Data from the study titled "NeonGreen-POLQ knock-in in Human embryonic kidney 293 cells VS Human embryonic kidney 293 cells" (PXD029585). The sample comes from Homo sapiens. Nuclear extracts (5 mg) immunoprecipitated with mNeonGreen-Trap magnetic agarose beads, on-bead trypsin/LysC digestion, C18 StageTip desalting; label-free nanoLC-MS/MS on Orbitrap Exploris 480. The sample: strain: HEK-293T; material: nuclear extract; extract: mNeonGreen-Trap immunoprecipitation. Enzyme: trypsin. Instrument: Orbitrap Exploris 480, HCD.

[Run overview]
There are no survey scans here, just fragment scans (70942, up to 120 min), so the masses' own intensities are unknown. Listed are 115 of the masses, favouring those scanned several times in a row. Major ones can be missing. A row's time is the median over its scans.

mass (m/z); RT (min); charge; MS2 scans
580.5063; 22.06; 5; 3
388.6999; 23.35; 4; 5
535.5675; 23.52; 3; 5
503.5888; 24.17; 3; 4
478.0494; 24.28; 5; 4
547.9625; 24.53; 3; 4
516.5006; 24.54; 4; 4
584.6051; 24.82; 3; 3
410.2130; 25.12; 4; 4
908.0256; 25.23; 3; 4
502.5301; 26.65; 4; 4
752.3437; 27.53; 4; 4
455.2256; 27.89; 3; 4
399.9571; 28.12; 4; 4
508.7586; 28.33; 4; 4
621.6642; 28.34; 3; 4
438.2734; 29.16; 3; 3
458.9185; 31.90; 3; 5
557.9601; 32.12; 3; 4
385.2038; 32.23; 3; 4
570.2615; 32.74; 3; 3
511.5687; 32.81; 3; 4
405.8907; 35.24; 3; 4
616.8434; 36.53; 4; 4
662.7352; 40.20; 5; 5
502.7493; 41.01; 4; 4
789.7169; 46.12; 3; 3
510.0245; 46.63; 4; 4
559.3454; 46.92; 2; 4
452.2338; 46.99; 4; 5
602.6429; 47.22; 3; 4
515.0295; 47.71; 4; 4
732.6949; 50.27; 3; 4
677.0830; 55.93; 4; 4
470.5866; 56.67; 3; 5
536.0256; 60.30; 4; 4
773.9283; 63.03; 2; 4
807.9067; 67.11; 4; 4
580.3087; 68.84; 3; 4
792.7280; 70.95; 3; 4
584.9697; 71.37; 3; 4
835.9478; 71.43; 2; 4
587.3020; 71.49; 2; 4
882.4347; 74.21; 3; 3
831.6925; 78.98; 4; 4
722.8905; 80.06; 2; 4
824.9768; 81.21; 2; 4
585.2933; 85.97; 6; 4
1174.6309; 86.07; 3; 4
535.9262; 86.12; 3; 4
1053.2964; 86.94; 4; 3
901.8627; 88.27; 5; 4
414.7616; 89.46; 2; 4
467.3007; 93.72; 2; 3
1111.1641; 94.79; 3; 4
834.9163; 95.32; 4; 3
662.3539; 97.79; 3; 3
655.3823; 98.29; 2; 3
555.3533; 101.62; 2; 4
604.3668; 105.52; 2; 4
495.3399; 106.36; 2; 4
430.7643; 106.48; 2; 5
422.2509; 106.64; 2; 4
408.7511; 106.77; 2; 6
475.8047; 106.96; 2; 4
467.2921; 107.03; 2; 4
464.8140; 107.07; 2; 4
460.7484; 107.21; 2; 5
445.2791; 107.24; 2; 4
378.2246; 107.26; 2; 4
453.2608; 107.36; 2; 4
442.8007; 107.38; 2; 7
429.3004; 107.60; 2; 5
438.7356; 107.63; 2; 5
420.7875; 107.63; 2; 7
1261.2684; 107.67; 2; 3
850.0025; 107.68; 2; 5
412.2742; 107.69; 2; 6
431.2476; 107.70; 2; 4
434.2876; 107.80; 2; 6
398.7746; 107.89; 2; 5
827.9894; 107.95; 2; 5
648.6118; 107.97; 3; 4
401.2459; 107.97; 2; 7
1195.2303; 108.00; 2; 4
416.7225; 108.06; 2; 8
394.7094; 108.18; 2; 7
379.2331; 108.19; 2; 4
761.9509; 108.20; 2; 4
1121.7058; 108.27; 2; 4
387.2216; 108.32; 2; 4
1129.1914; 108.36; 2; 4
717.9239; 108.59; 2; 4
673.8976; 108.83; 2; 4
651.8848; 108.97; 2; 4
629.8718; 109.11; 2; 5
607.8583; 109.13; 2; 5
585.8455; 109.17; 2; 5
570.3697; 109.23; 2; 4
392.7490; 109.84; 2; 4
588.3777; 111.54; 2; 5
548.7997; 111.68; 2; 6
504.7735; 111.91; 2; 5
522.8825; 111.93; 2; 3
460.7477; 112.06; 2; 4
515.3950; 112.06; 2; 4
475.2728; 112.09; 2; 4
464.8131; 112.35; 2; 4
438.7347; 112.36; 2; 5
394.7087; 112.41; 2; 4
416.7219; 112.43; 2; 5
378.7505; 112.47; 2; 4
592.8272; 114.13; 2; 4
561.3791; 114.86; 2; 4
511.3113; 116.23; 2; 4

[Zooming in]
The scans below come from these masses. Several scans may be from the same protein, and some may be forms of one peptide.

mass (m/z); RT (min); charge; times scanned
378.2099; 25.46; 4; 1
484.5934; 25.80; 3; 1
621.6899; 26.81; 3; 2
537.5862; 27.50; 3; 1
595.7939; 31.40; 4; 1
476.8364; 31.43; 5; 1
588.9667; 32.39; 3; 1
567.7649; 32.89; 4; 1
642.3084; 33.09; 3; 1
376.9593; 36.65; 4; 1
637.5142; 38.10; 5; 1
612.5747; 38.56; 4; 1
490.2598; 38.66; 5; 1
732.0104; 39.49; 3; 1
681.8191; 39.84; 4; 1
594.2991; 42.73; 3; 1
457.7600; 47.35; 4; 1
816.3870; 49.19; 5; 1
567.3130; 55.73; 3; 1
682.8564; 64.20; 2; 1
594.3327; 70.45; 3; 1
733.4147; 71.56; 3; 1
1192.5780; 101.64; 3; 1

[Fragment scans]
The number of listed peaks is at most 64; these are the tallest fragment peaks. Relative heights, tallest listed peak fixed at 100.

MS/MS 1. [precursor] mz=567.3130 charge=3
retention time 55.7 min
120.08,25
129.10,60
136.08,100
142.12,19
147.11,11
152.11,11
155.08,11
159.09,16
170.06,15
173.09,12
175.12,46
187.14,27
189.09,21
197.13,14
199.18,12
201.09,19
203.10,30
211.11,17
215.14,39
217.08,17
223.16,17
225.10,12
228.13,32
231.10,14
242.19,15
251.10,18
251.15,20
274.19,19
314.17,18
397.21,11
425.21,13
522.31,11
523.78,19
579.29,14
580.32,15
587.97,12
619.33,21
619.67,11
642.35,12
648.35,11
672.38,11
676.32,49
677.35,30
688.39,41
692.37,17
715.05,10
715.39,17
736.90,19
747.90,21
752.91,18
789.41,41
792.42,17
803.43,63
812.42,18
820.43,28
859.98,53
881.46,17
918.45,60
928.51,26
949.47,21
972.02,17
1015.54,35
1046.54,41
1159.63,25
Proposed sequence: VQEAILKELGSEEVR
ID confidence: 99%
Fragment ions:
  918.45 y8
  676.32 y6
  175.12 y1
  1046.54 y9
  789.41 y7
  228.13 b2
  1159.63 y10
  523.78 y9^2+
  736.90 y13^2+
  274.19 y2
  314.17 int EAI
  792.42 y14-NH3^2+
  211.11 b2-NH3
  580.32 y10^2+
  672.38 y12^2+

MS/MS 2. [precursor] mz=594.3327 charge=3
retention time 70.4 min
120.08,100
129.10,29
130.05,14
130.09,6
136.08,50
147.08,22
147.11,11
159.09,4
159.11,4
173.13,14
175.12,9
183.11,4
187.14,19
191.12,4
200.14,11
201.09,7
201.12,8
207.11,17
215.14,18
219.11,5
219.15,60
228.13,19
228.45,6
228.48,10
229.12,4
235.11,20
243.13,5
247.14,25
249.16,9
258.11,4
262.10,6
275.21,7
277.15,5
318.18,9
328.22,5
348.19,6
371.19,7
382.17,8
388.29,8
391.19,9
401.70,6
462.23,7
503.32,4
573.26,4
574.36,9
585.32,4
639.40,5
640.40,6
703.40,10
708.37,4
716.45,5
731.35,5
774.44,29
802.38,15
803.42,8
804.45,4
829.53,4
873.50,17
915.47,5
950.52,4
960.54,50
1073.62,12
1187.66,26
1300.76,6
Proposed sequence: VFAYINISVAEADLKK
ID confidence: 99%
Fragment ions:
  120.08 Imm-F
  219.15 a2
  960.54 y9
  136.08 Imm-Y
  129.10 y1-H2O
  774.44 y7
  1187.66 y11
  247.14 b2
  235.11 int AY
  228.13 int IN
  873.50 y8
  207.11 int AY-CO
  173.13 int IS-CO
  1073.62 y10
  147.11 y1
  200.14 int IN-CO
  703.40 y6
  249.16 int YI-CO
  574.36 y5
  318.18 b3
  391.19 int YIN
  201.12 int IS
  388.29 y3
  382.17 int FAY
  275.21 y2
  462.23 int AYIN
  371.19 int VAEA
  201.09 int AE
  130.09 y1-NH3
  348.19 int AYI
  1300.76 y12
  219.11 int FA
  277.15 int YI
  191.12 int FA-CO
  503.32 y4
  183.11 int IS-H2O
  708.37 b6
  229.12 int DL

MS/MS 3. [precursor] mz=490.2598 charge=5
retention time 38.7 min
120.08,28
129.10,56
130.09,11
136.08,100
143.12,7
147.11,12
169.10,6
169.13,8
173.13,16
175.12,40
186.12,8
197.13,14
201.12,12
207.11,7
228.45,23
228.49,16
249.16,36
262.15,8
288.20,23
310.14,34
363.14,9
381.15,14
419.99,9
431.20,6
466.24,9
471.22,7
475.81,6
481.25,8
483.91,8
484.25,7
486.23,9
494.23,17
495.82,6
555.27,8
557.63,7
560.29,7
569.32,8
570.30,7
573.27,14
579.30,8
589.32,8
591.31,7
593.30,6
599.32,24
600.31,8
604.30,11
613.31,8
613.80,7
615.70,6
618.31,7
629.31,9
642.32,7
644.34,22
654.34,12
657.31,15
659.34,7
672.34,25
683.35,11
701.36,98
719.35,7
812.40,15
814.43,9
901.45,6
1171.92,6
Proposed sequence: KQNDIIPGKNNLSNVENGHLSR
ID confidence: 90%
Fragment ions:
  175.12 y1
  120.08 b2-H2O^2+
  599.32 b5
  228.45 y6^3+
  812.40 y7
  604.30 y11-H2O^2+
  683.35 y6
  486.23 b4
  579.30 y16^3+
  569.32 y5
  262.15 y2
  613.31 y11^2+

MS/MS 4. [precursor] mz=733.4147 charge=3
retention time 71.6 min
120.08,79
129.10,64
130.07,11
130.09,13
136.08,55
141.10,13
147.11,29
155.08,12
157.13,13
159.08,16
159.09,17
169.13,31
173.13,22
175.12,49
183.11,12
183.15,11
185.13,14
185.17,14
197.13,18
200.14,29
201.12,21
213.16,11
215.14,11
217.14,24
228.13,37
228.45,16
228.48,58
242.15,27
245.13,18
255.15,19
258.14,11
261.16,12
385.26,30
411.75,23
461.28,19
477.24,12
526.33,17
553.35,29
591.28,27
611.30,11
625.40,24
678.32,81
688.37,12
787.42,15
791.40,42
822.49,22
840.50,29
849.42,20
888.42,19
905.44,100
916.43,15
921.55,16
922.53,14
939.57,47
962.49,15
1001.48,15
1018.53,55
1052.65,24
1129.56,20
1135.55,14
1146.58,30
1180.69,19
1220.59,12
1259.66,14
Proposed sequence: KALNVVQSVLQINLSNSTNR
ID confidence: 99%
Fragment ions:
  905.44 y8
  678.32 y6
  1018.53 y9
  175.12 y1
  939.57 b9
  791.40 y7
  228.13 int LN
  1146.58 y10
  200.14 b2
  840.50 b8
  242.15 int LQ
  591.28 y5
  1052.65 b10
  625.40 b6
  411.75 b8-H2O^2+
  822.49 b8-H2O
  173.13 int LS-CO
  201.12 int LS
  1129.56 y10-NH3
  461.28 b9-H2O^2+
  1180.69 b11
  888.42 y8-NH3
  526.33 b5
  921.55 b9-H2O
  1001.48 y9-NH3
  787.42 y14^2+
  1259.66 y11
  185.17 int VL-CO
  922.53 b9-NH3
  185.13 int AL
  157.13 int AL-CO
  183.11 b2-NH3
  477.24 y4
  213.16 int VL

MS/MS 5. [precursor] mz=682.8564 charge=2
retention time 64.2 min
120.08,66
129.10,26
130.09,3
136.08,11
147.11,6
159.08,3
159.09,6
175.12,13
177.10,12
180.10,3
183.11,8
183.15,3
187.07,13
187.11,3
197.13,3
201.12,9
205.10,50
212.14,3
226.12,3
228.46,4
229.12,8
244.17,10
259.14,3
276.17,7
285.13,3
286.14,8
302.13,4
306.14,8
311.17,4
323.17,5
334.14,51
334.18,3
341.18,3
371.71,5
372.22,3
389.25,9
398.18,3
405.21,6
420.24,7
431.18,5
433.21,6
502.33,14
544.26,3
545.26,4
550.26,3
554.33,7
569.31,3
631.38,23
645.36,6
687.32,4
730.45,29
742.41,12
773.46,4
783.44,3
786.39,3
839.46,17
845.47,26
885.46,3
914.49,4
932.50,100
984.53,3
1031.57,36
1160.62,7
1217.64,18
Proposed sequence: FGEVSDVEIITR
ID confidence: 99%
Fragment ions:
  932.50 y8
  120.08 Imm-F
  334.14 b3
  205.10 b2
  1031.57 y9
  730.45 y6
  845.47 y7
  631.38 y5
  1217.64 y11
  502.33 y4
  187.07 int GE
  175.12 y1
  177.10 a2
  201.12 int EV-CO
  389.25 y3
  286.14 int GEV
  229.12 int EV
  306.14 a3
  1160.62 y10
  276.17 y2
  405.21 a4
  433.21 b4
  431.18 int EVSD
  914.49 y8-H2O
  302.13 int VSD
  259.14 y2-NH3
  372.22 y3-NH3
  159.08 int GE-CO

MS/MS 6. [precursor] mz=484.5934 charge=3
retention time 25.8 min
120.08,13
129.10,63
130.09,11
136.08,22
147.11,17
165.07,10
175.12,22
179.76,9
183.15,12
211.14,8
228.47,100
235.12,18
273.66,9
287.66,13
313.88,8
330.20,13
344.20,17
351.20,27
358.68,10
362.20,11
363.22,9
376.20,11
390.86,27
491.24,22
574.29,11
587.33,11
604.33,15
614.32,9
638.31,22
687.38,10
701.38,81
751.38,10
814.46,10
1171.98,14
Proposed sequence: M(+15.99)QKPHLPLSQEK
ID confidence: 90%
Fragment ions:
  701.38 y6
  129.10 y1-H2O
  351.20 y6^2+
  638.31 b5
  491.24 y4
  147.11 y1
  604.33 y5
  376.20 b6^2+
  130.09 y1-NH3
  751.38 b6
  814.46 y7
  363.22 int KPH

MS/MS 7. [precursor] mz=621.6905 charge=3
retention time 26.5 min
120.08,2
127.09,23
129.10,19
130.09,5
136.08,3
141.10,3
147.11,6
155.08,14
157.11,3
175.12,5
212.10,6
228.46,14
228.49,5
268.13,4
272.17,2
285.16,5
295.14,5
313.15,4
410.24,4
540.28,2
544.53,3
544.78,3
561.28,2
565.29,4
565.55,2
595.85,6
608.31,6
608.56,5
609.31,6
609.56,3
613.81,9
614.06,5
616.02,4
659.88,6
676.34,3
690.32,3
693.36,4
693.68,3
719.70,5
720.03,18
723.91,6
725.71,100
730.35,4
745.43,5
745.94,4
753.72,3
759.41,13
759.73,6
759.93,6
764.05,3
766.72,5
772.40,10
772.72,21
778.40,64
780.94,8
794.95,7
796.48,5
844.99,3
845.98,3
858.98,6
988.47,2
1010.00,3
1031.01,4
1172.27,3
Proposed sequence: RVIERPPLTQQQAAQK
ID confidence: 90%
Fragment ions:
  129.10 y1-H2O
  794.95 b14^2+
  858.98 b15^2+
  147.11 y1
  659.88 b11^2+
  723.91 b12^2+
  595.85 b10^2+
  130.09 y1-NH3
  616.02 prec-NH3^3+

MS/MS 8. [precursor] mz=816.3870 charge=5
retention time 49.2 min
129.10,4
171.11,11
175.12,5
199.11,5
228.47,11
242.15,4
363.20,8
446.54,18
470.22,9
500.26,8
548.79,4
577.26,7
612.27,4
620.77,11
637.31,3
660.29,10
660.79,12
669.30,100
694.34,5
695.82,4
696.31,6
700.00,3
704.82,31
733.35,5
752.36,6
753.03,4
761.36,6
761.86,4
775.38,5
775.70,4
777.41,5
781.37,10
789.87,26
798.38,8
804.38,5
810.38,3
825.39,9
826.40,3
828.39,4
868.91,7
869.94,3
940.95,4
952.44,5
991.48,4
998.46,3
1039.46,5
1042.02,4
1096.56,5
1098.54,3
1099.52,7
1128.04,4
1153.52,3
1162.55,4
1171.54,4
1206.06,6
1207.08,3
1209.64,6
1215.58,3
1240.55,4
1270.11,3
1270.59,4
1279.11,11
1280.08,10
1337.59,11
Proposed sequence: TPGDVLRLEDISKEPSDETDGSSAGLAPSNSGNSGHHSTR
ID confidence: 99%
Fragment ions:
  669.30 y13^2+
  704.82 y14^2+
  789.87 y16^2+
  446.54 y13^3+
  660.79 y13-NH3^2+
  620.77 y12^2+
  1337.59 y13
  1279.11 b25^2+
  171.11 a2
  781.37 y7
  660.29 y13-H2O^2+
  825.39 y17^2+
  470.22 b5
  500.26 y4
  363.20 y3
  1099.52 b20^2+
  868.91 y18^2+
  577.26 y11^2+
  696.31 y14-NH3^2+
  1209.64 b11
  761.36 y15^2+
  752.36 b21^3+
  1206.06 b23-H2O^2+
  733.35 b20^3+
  1096.56 b10
  1039.46 y10
  952.44 y9
  777.41 b14^2+
  175.12 y1
  694.34 y6
  199.11 b2
  1270.59 b25-NH3^2+
  242.15 int AGL
  1128.04 b21^2+
  695.82 y14-H2O^2+
  940.95 y20^2+
  1240.55 y12
  991.48 b18^2+
  1162.55 b22-H2O^2+
  1171.54 b22^2+
  1042.02 b19^2+
  548.79 b10^2+
  1270.11 b25-H2O^2+
  1153.52 y11
  637.31 y5
  998.46 y21^2+
  810.38 b23^3+

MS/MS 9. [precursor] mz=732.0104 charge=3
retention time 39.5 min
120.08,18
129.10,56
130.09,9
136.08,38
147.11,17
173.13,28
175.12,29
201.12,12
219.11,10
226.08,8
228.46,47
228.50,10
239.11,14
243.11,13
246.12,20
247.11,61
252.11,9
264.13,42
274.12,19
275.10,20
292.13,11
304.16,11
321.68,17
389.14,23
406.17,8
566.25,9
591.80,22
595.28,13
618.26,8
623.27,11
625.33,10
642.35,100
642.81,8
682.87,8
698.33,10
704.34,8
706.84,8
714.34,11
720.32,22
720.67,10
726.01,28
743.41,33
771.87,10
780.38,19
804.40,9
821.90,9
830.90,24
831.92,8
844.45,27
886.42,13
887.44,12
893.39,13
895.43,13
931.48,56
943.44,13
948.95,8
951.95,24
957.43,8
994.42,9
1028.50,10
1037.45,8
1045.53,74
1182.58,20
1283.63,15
Proposed sequence: QYNQTFETHNSTTPLQER
ID confidence: 99%
Fragment ions:
  642.35 y5
  1045.53 y9
  931.48 y8
  264.13 a2
  136.08 Imm-Y
  743.41 y6
  175.12 y1
  726.01 prec-H2O^3+
  844.45 y7
  830.90 y14^2+
  951.95 y16^2+
  389.14 b3-NH3
  591.80 y10^2+
  1182.58 y10
  275.10 b2-NH3
  780.38 y13^2+
  274.12 b2-H2O
  120.08 Imm-F
  321.68 y5^2+
  1283.63 y11
  239.11 int TH
  943.44 y16-NH3^2+
  893.39 b7-H2O
  886.42 y15-NH3^2+
  243.11 int NQ
  292.13 b2
  304.16 y2
  623.27 b10-H2O^2+
  1028.50 y9-NH3
  625.33 y5-NH3
  771.87 y13-NH3^2+
  698.33 y12-NH3^2+
  821.90 y14-H2O^2+
  566.25 b9-H2O^2+
  994.42 b8-H2O
  252.11 int HN
  706.84 y12^2+
  406.17 b3
  618.26 b5-NH3

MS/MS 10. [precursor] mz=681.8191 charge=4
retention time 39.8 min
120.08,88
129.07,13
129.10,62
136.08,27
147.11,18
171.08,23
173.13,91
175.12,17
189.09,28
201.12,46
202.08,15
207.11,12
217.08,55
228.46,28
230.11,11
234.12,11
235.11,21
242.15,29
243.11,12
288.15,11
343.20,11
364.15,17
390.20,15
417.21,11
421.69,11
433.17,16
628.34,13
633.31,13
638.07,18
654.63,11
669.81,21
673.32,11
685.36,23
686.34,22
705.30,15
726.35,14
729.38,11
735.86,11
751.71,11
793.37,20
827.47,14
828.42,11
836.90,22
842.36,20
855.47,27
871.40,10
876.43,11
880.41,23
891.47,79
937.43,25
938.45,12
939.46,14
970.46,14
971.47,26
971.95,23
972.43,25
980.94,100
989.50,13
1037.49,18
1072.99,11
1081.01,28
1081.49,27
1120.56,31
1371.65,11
Proposed sequence: TDFSLSISNSSDVSAKDKHAEDNEK
ID confidence: 99%
Fragment ions:
  980.94 y18^2+
  173.13 int SL-CO
  120.08 Imm-F
  129.10 y1-H2O
  217.08 b2
  201.12 int SL
  189.09 a2
  1081.01 y20^2+
  972.43 y18-NH3^2+
  937.43 y17^2+
  880.41 y16^2+
  971.95 y18-H2O^2+
  836.90 y15^2+
  235.11 int FS
  793.37 y14^2+
  842.36 y7
  1037.49 y19^2+
  147.11 y1
  364.15 b3
  433.17 b4-H2O
  390.20 y3
  202.08 int SN
  705.30 y6
  970.46 y8
  207.11 int FS-CO
  735.86 y13^2+
  1371.65 y12
  288.15 int SLS
  421.69 y7^2+
  871.40 y16-H2O^2+

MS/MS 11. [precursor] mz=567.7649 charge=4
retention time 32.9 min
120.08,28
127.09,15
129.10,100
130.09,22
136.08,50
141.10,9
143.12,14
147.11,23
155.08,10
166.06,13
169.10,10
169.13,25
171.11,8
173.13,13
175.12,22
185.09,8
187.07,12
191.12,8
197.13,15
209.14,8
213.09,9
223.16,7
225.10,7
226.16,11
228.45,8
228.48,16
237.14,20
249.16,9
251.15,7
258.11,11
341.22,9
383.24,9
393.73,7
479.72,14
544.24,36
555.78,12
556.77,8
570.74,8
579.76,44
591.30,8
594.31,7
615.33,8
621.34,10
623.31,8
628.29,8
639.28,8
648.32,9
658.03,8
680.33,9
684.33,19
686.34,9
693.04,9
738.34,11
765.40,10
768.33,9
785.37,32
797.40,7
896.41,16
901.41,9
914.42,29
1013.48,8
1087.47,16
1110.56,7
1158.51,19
Proposed sequence: KEHLDDYGEAPVETDGEHVK
ID confidence: 99%
Fragment ions:
  129.10 y1-H2O
  136.08 Imm-Y
  579.76 b10^2+
  544.24 b9^2+
  785.37 y7
  914.42 y8
  169.13 int PV-CO
  147.11 y1
  130.09 y1-NH3
  237.14 int HV
  1158.51 b10
  684.33 y6
  1087.47 b9
  896.41 y8-H2O
  197.13 int PV
  479.72 b8^2+
  555.78 y10^2+
  187.07 int GE
  738.34 b6
  258.11 int GEA
  169.10 int AP
  383.24 y3
  901.41 b7
  141.10 int AP-CO
  570.74 b10-H2O^2+
  209.14 int HV-CO
  1013.48 y9
  591.30 y11^2+
  628.29 b11^2+
  623.31 b5
  223.16 int HL-CO
  1110.56 y10
  251.15 int HL

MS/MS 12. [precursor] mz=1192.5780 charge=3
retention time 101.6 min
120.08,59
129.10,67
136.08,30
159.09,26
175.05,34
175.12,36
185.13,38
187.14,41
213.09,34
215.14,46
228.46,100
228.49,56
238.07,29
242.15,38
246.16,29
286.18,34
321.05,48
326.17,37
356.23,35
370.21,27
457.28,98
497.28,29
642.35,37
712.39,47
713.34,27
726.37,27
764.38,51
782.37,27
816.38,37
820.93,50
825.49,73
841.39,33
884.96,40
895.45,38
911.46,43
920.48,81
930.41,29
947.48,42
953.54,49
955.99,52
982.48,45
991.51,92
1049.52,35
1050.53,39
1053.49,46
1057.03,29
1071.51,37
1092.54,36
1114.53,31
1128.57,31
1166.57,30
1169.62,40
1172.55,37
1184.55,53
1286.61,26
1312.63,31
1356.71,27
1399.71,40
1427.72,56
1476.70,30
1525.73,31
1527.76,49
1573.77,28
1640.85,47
Proposed sequence: KQVTPSAIQSETEQLQAAAMAAEAEQQLETIACS
ID confidence: 90%
Fragment ions:
  457.28 b4
  991.51 b19^2+
  920.48 b17^2+
  120.08 b2-H2O^2+
  955.99 b18^2+
  764.38 b14^2+
  820.93 b15^2+
  953.54 b9
  1527.76 b14
  1640.85 b15
  947.48 b18-NH3^2+
  1399.71 b13
  1169.62 b11
  884.96 b16^2+
  1092.54 b21^2+
  356.23 b3
  286.18 int TIA
  1057.03 b20^2+
  370.21 int QLQ

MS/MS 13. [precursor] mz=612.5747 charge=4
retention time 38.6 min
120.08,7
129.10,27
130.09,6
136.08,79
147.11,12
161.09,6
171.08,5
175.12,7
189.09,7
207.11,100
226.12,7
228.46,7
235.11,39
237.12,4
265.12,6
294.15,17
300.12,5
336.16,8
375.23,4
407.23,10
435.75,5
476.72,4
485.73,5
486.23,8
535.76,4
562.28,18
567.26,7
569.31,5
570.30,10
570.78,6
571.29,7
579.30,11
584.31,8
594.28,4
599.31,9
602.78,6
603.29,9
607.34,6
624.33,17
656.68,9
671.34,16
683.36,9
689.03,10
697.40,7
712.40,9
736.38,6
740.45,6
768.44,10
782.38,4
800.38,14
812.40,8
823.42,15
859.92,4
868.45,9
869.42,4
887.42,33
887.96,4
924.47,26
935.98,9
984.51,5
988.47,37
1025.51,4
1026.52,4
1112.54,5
The same neutral mass as scan 3, at another charge and at about the same time. Shared peaks include that scan's b4, b5, y1, y5, y6, y7 and y16^3+.
Proposed sequence: KQNDIIPGKNNLSNVENGHLSR
ID confidence: 90%
Fragment ions:
  235.11 b4-NH3^2+
  579.30 y16^3+
  712.40 b6
  683.36 y6
  868.45 y16^2+
  599.31 b5
  812.40 y7
  486.23 b4
  120.08 b2-H2O^2+
  175.12 y1
  1112.54 y10
  569.31 y5
  375.23 y3
  1026.52 y9 isotope
  1025.51 y9
  859.92 y16-NH3^2+
Looks chimeric with: AYTSETYLM(+15.99)K [z=2] - y1 147.11, y2 294.15, b3 336.16, y3 407.23, y4 570.30, y5 671.34, y6 800.38, y7 887.42, y8 988.47

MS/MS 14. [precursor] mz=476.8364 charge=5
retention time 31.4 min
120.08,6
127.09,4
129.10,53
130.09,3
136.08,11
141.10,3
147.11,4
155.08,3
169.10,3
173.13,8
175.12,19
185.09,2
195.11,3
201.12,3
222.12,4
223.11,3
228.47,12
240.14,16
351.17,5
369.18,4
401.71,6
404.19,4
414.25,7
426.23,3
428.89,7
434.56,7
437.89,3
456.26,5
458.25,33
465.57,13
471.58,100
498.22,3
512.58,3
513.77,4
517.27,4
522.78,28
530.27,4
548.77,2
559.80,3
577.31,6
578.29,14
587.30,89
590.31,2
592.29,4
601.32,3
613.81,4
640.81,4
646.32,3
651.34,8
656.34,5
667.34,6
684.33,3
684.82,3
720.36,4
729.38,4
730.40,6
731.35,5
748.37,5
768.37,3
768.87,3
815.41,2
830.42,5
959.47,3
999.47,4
Proposed sequence: RSVAYNGPPASPSHETGAFAHAR
ID confidence: 99%
Fragment ions:
  175.12 y1
  136.08 Imm-Y
  414.25 b4
  120.08 Imm-F
  577.31 b5
  748.37 b7
  731.35 b7-NH3
  830.42 y8
  592.29 y11^2+
  999.47 b20^2+
  729.38 y7
  640.81 y12^2+
  684.33 y13^2+
  768.87 y15^2+ isotope
  768.37 y15^2+
  601.32 y5
  512.58 y15^3+
  959.47 y9
  548.77 y10^2+

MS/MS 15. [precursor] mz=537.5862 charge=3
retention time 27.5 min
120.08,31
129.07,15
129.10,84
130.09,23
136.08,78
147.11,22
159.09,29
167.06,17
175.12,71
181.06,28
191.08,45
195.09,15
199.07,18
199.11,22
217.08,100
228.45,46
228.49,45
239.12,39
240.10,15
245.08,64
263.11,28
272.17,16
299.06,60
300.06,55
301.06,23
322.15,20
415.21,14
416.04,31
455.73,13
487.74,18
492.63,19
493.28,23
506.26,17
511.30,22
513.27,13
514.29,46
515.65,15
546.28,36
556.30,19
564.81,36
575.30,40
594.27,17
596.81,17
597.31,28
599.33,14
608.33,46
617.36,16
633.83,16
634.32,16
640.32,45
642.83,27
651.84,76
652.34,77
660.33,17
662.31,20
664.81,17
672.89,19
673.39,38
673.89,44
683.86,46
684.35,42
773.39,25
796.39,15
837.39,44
Proposed sequence: DESSTGSLAM(+15.99)STRPR
ID confidence: 90%
Fragment ions:
  217.08 a2
  175.12 y1
  245.08 b2
  608.33 y12-CH4SO^2+
  514.29 y10-CH4SO^2+
  640.32 y12^2+
  564.81 y11-CH4SO^2+
  546.28 y10^2+
  596.81 y11^2+
  272.17 y2
  599.33 y5-NH3

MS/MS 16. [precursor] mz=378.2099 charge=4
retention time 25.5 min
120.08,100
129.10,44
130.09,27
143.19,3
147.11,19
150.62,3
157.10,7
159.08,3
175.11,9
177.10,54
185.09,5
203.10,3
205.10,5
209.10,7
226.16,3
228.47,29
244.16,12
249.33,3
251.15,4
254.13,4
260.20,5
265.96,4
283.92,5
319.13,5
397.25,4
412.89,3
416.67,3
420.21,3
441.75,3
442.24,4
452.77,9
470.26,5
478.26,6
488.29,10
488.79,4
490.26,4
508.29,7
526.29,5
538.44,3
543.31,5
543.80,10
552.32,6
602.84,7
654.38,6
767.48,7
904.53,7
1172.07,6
Proposed sequence: GFTTQAHLKEHLK
ID confidence: 99%
Fragment ions:
  120.08 Imm-F
  177.10 a2
  129.10 y1-H2O
  130.09 y1-NH3
  147.11 y1
  543.80 y9-NH3^2+
  488.29 y8^2+
  452.77 y7^2+
  175.11 int TT-CO
  904.53 y7
  767.48 y6
  508.29 y4-H2O
  209.10 int AH
  602.84 y10^2+
  654.38 y5
  552.32 y9^2+
  260.20 y2
  185.09 int TT-H2O
  205.10 b2
  526.29 y4
  543.31 y9-H2O^2+
  397.25 y3
  251.15 int HL
  203.10 int TT
  420.21 b8-NH3^2+

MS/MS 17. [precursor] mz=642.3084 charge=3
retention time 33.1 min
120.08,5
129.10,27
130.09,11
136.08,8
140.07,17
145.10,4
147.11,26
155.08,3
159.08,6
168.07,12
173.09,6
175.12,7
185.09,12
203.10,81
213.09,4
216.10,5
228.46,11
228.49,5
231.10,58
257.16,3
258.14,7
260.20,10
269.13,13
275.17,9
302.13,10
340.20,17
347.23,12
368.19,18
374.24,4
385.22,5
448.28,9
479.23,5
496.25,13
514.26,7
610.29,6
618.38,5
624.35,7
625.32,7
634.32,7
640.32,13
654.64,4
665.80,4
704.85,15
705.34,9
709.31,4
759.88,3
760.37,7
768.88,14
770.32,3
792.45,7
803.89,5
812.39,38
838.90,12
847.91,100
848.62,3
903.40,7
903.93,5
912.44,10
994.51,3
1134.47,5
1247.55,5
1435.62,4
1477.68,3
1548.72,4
Proposed sequence: TEASQEERSDSSGLTSLK
ID confidence: 99%
Fragment ions:
  847.91 y16^2+
  203.10 a2
  231.10 b2
  812.39 y15^2+
  129.10 y1-H2O
  147.11 y1
  704.85 y13^2+
  768.88 y14^2+
  640.32 y12^2+
  347.23 y3
  130.09 y1-NH3
  260.20 y2
  912.44 y17^2+
  302.13 b3
  448.28 y4
  258.14 int SGL
  760.37 y14-NH3^2+
  792.45 y8
  159.08 int AS
  618.38 y6
  216.10 int SQ
  213.09 b2-H2O
  759.88 y14-H2O^2+
  994.51 y10

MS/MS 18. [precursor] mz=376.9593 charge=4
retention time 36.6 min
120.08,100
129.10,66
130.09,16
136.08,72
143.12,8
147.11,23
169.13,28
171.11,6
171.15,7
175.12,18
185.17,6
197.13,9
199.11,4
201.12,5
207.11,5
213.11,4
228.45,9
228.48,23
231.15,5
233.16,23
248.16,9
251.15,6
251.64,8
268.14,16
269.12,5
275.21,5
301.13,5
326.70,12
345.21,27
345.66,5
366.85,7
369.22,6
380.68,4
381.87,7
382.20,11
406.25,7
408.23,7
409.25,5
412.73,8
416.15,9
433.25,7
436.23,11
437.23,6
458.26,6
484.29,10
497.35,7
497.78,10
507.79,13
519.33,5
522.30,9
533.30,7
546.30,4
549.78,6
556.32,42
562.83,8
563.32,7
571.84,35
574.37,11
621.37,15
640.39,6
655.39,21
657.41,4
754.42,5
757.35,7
Proposed sequence: KFKDIIHYDPTK
ID confidence: 90%
Fragment ions:
  120.08 Imm-F
  136.08 Imm-Y
  129.10 y1-H2O
  345.21 y3
  147.11 y1
  130.09 y1-NH3
  248.16 y2
  416.15 int HYD
  251.64 b4-NH3^2+
  433.25 b7-NH3^2+
  437.23 y7^2+
  380.68 y6^2+

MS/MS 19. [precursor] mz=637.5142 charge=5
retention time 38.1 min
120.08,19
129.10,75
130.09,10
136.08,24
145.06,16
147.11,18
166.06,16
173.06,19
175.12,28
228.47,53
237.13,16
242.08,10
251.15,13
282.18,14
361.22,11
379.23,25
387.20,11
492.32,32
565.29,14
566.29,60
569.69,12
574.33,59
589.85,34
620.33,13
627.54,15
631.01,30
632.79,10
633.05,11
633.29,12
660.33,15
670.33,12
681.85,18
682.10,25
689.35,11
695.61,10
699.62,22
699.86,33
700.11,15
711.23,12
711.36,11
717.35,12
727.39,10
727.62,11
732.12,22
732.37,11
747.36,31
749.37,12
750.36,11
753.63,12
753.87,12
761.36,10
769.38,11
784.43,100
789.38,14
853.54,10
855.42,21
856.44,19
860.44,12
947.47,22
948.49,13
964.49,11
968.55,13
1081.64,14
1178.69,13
Proposed sequence: DGSEAYRPGTTQRVPAASPSAHSISTATPDR
ID confidence: 90%
Fragment ions:
  747.36 y7
  175.12 y1
  136.08 Imm-Y
  173.06 b2
  145.06 a2
  660.33 y6
  860.44 y8
  749.37 y15^2+
  670.33 y13^2+
  387.20 y3
  242.08 b3-H2O

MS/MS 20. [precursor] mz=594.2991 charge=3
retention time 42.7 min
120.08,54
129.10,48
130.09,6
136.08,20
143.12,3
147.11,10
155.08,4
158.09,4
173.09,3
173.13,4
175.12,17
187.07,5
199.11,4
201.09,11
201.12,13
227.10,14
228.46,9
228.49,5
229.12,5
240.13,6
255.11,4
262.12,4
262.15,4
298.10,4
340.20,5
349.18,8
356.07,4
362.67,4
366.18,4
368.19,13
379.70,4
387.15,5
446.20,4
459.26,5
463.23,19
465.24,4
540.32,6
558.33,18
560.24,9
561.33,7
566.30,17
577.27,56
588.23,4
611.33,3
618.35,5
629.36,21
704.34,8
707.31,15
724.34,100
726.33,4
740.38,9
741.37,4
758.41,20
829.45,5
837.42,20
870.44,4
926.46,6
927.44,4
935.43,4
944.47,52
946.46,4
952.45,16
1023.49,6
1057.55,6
Proposed sequence: KQTTVAEADIFNNSSR
ID confidence: 99%
Fragment ions:
  724.34 y6
  577.27 y5
  120.08 b2-H2O^2+
  944.47 b9
  629.36 b6
  758.41 b7
  837.42 y7
  463.23 y4
  558.33 b5
  175.12 y1
  952.45 y8
  707.31 y6-NH3
  201.12 int TV
  201.09 int AE
  560.24 y5-NH3
  349.18 y3
  1023.49 y9
  540.32 b5-H2O
  1057.55 b10
  240.13 b2-NH3
  926.46 b9-H2O
  187.07 int AD
  829.45 b8
  340.20 b3-H2O
  459.26 b4
  229.12 int DI
  446.20 y4-NH3
  173.13 int TV-CO
  935.43 y8-NH3
  262.15 y2
  158.09 y1-NH3
  262.12 int FN
  379.70 b7^2+
  362.67 y6^2+
  741.37 b7-NH3
  927.44 b9-NH3
  173.09 int AE-CO

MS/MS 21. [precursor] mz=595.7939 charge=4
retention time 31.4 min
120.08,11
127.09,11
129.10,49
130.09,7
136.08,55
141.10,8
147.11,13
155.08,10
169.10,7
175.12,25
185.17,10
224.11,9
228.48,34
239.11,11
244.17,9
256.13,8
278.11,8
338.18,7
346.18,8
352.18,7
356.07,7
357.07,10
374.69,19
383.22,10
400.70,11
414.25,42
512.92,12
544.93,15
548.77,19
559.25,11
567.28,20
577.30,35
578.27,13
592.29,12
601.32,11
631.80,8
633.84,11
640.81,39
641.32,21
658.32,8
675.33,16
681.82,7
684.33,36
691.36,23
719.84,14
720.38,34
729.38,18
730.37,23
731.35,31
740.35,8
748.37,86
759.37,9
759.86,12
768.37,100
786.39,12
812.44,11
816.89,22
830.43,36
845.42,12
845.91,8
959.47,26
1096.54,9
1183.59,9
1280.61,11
Same neutral mass as scan 14, at another charge and at about the same time. The peaks in common include scan 14's y7, y8, y9, y10^2+, y11^2+, y12^2+, y13^2+ and y15^2+.
Proposed sequence: RSVAYNGPPASPSHETGAFAHAR
ID confidence: 99%
Fragment ions:
  768.37 y15^2+
  748.37 b7
  136.08 Imm-Y
  414.25 b4
  640.81 y12^2+
  830.43 y8
  684.33 y13^2+
  720.38 a7
  731.35 b7-NH3
  959.47 y9
  175.12 y1
  730.37 b7-H2O
  691.36 b6
  816.89 y16^2+
  548.77 y10^2+
  374.69 b7^2+
  729.38 y7
  675.33 y13-H2O^2+
  544.93 y16^3+
  719.84 y14^2+
  759.86 y15-NH3^2+
  845.42 b8
  592.29 y11^2+
  1280.61 y12
  120.08 Imm-F
  127.09 int GP-CO
  601.32 y5
  383.22 y3
  155.08 int GP
  1096.54 y10
  759.37 y15-H2O^2+
  141.10 int PA-CO
  845.91 b17-H2O^2+
  256.13 int PAS
  346.18 b6^2+
  278.11 int YN
  631.80 y12-H2O^2+
  169.10 int PA

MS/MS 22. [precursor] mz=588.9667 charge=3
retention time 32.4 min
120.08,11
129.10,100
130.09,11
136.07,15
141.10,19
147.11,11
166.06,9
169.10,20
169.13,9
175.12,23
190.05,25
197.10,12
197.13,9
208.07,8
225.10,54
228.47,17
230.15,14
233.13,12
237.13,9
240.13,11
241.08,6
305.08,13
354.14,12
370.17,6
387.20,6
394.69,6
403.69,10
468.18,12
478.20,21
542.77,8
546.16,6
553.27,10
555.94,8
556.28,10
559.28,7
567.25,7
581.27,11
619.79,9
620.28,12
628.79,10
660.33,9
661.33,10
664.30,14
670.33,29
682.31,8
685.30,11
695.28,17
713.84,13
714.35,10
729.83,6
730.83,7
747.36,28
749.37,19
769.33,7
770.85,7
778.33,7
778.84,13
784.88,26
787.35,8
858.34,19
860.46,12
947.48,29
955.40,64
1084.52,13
Relative to scan 19, the neutral mass is about 1418.66 Da lighter. The peaks in common include scan 19's y1, y3, y6, y7, y13^2+ and y15^2+.
Proposed sequence: VPAASPSAHSISTATPDR
ID confidence: 99%
Fragment ions:
  670.33 y13^2+
  947.48 y9
  747.36 y7
  784.88 y16^2+
  175.12 y1
  749.37 y15^2+
  1084.52 y10
  713.84 y14^2+
  240.13 int PAA
  661.33 y13-H2O^2+
  556.28 y17^3+ isotope
  169.13 a2
  660.33 y6
  197.13 b2
  555.94 y17^3+
  542.77 y10^2+
  559.28 y5
  370.17 y3-NH3
  387.20 y3

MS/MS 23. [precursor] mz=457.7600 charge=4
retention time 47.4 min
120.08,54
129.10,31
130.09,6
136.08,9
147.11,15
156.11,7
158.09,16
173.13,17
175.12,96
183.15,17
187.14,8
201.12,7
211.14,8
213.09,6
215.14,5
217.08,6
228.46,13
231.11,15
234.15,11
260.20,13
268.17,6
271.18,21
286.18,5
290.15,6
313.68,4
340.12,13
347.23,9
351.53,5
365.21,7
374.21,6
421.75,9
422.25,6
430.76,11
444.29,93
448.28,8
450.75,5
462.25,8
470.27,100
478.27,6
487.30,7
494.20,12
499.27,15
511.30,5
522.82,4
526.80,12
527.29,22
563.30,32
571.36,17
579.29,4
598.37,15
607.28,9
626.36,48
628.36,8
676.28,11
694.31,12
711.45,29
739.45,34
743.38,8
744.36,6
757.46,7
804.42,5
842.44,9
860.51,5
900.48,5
Proposed sequence: VQEAILKELGSEEVRK
ID confidence: 60%
Fragment ions:
  129.10 y1-H2O
  147.11 y1
  130.09 y1-NH3
  900.48 y8-NH3
  450.75 y8-NH3^2+
  804.42 y7
  286.18 y2-NH3
Looks chimeric with: SDHPGISITDLSK [z=3] - y2 234.15, b3 340.12, y3 347.23, y4 462.25, b5 494.20, y5 563.30, b6 607.28, b7 694.31

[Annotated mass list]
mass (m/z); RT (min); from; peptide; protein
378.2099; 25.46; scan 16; GFTTQAHLKEHLK; ZBTB14
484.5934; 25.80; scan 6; M(+15.99)QKPHLPLSQEK; SLF2
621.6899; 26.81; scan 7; RVIERPPLTQQQAAQK; NOL8
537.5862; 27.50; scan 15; DESSTGSLAM(+15.99)STRPR; NOL8
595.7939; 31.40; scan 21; RSVAYNGPPASPSHETGAFAHAR; MARK1
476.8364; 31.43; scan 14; RSVAYNGPPASPSHETGAFAHAR; MARK1
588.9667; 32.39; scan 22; VPAASPSAHSISTATPDR; MARK1
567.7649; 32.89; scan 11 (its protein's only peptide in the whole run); KEHLDDYGEAPVETDGEHVK; SKIL (rests on one peptide)
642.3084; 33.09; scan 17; TEASQEERSDSSGLTSLK; NOL8
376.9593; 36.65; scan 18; KFKDIIHYDPTK; NOL8
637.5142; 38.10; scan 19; DGSEAYRPGTTQRVPAASPSAHSISTATPDR; MARK1
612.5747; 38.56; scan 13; KQNDIIPGKNNLSNVENGHLSR; SLF2
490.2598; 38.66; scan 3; KQNDIIPGKNNLSNVENGHLSR; SLF2
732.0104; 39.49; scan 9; QYNQTFETHNSTTPLQER; CENPN
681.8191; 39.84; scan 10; TDFSLSISNSSDVSAKDKHAEDNEK; NOL8
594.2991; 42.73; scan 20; KQTTVAEADIFNNSSR; SLF2
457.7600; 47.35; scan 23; VQEAILKELGSEEVRK (uncertain); ZBTB14, if the peptide is right
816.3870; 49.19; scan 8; TPGDVLRLEDISKEPSDETDGSSAGLAPSNSGNSGHHSTR; SLF2
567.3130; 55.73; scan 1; VQEAILKELGSEEVR; ZBTB14
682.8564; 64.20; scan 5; FGEVSDVEIITR; NOL8
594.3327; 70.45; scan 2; VFAYINISVAEADLKK; NOL8
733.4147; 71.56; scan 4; KALNVVQSVLQINLSNSTNR; NOL8
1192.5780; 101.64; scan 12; KQVTPSAIQSETEQLQAAAMAAEAEQQLETIACS; ZBTB14

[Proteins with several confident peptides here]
- Scans 1, 12 and 16: 3 peptides of Zinc finger and BTB domain-containing protein 14 (ZBTB14, O43829). These scans cover residues 197-211, 313-325 and 416-449 of its 449 residues. Scan 23 may belong here too.
- Scans 2, 4, 5, 7, 10, 15, 17 and 18: 8 peptides of Nucleolar protein 8 (NOL8, Q76FK4). These scans cover residues 31-42, 52-67, 226-256, 704-721, 736-760, 914-933 and 940-951 of its 1167 residues.
- Scans 3, 6, 8, 13 and 20: 4 peptides of SMC5-SMC6 complex localization factor protein 2 (SLF2, Q8IX21). These scans cover residues 199-214, 291-312, 382-421 and 436-447 of its 1173 residues.
- Scans 14, 19, 21 and 22: 3 peptides of Serine/threonine-protein kinase MARK1 (MARK1, Q9P0L2). These scans cover residues 571-601 and 623-645 of its 795 residues.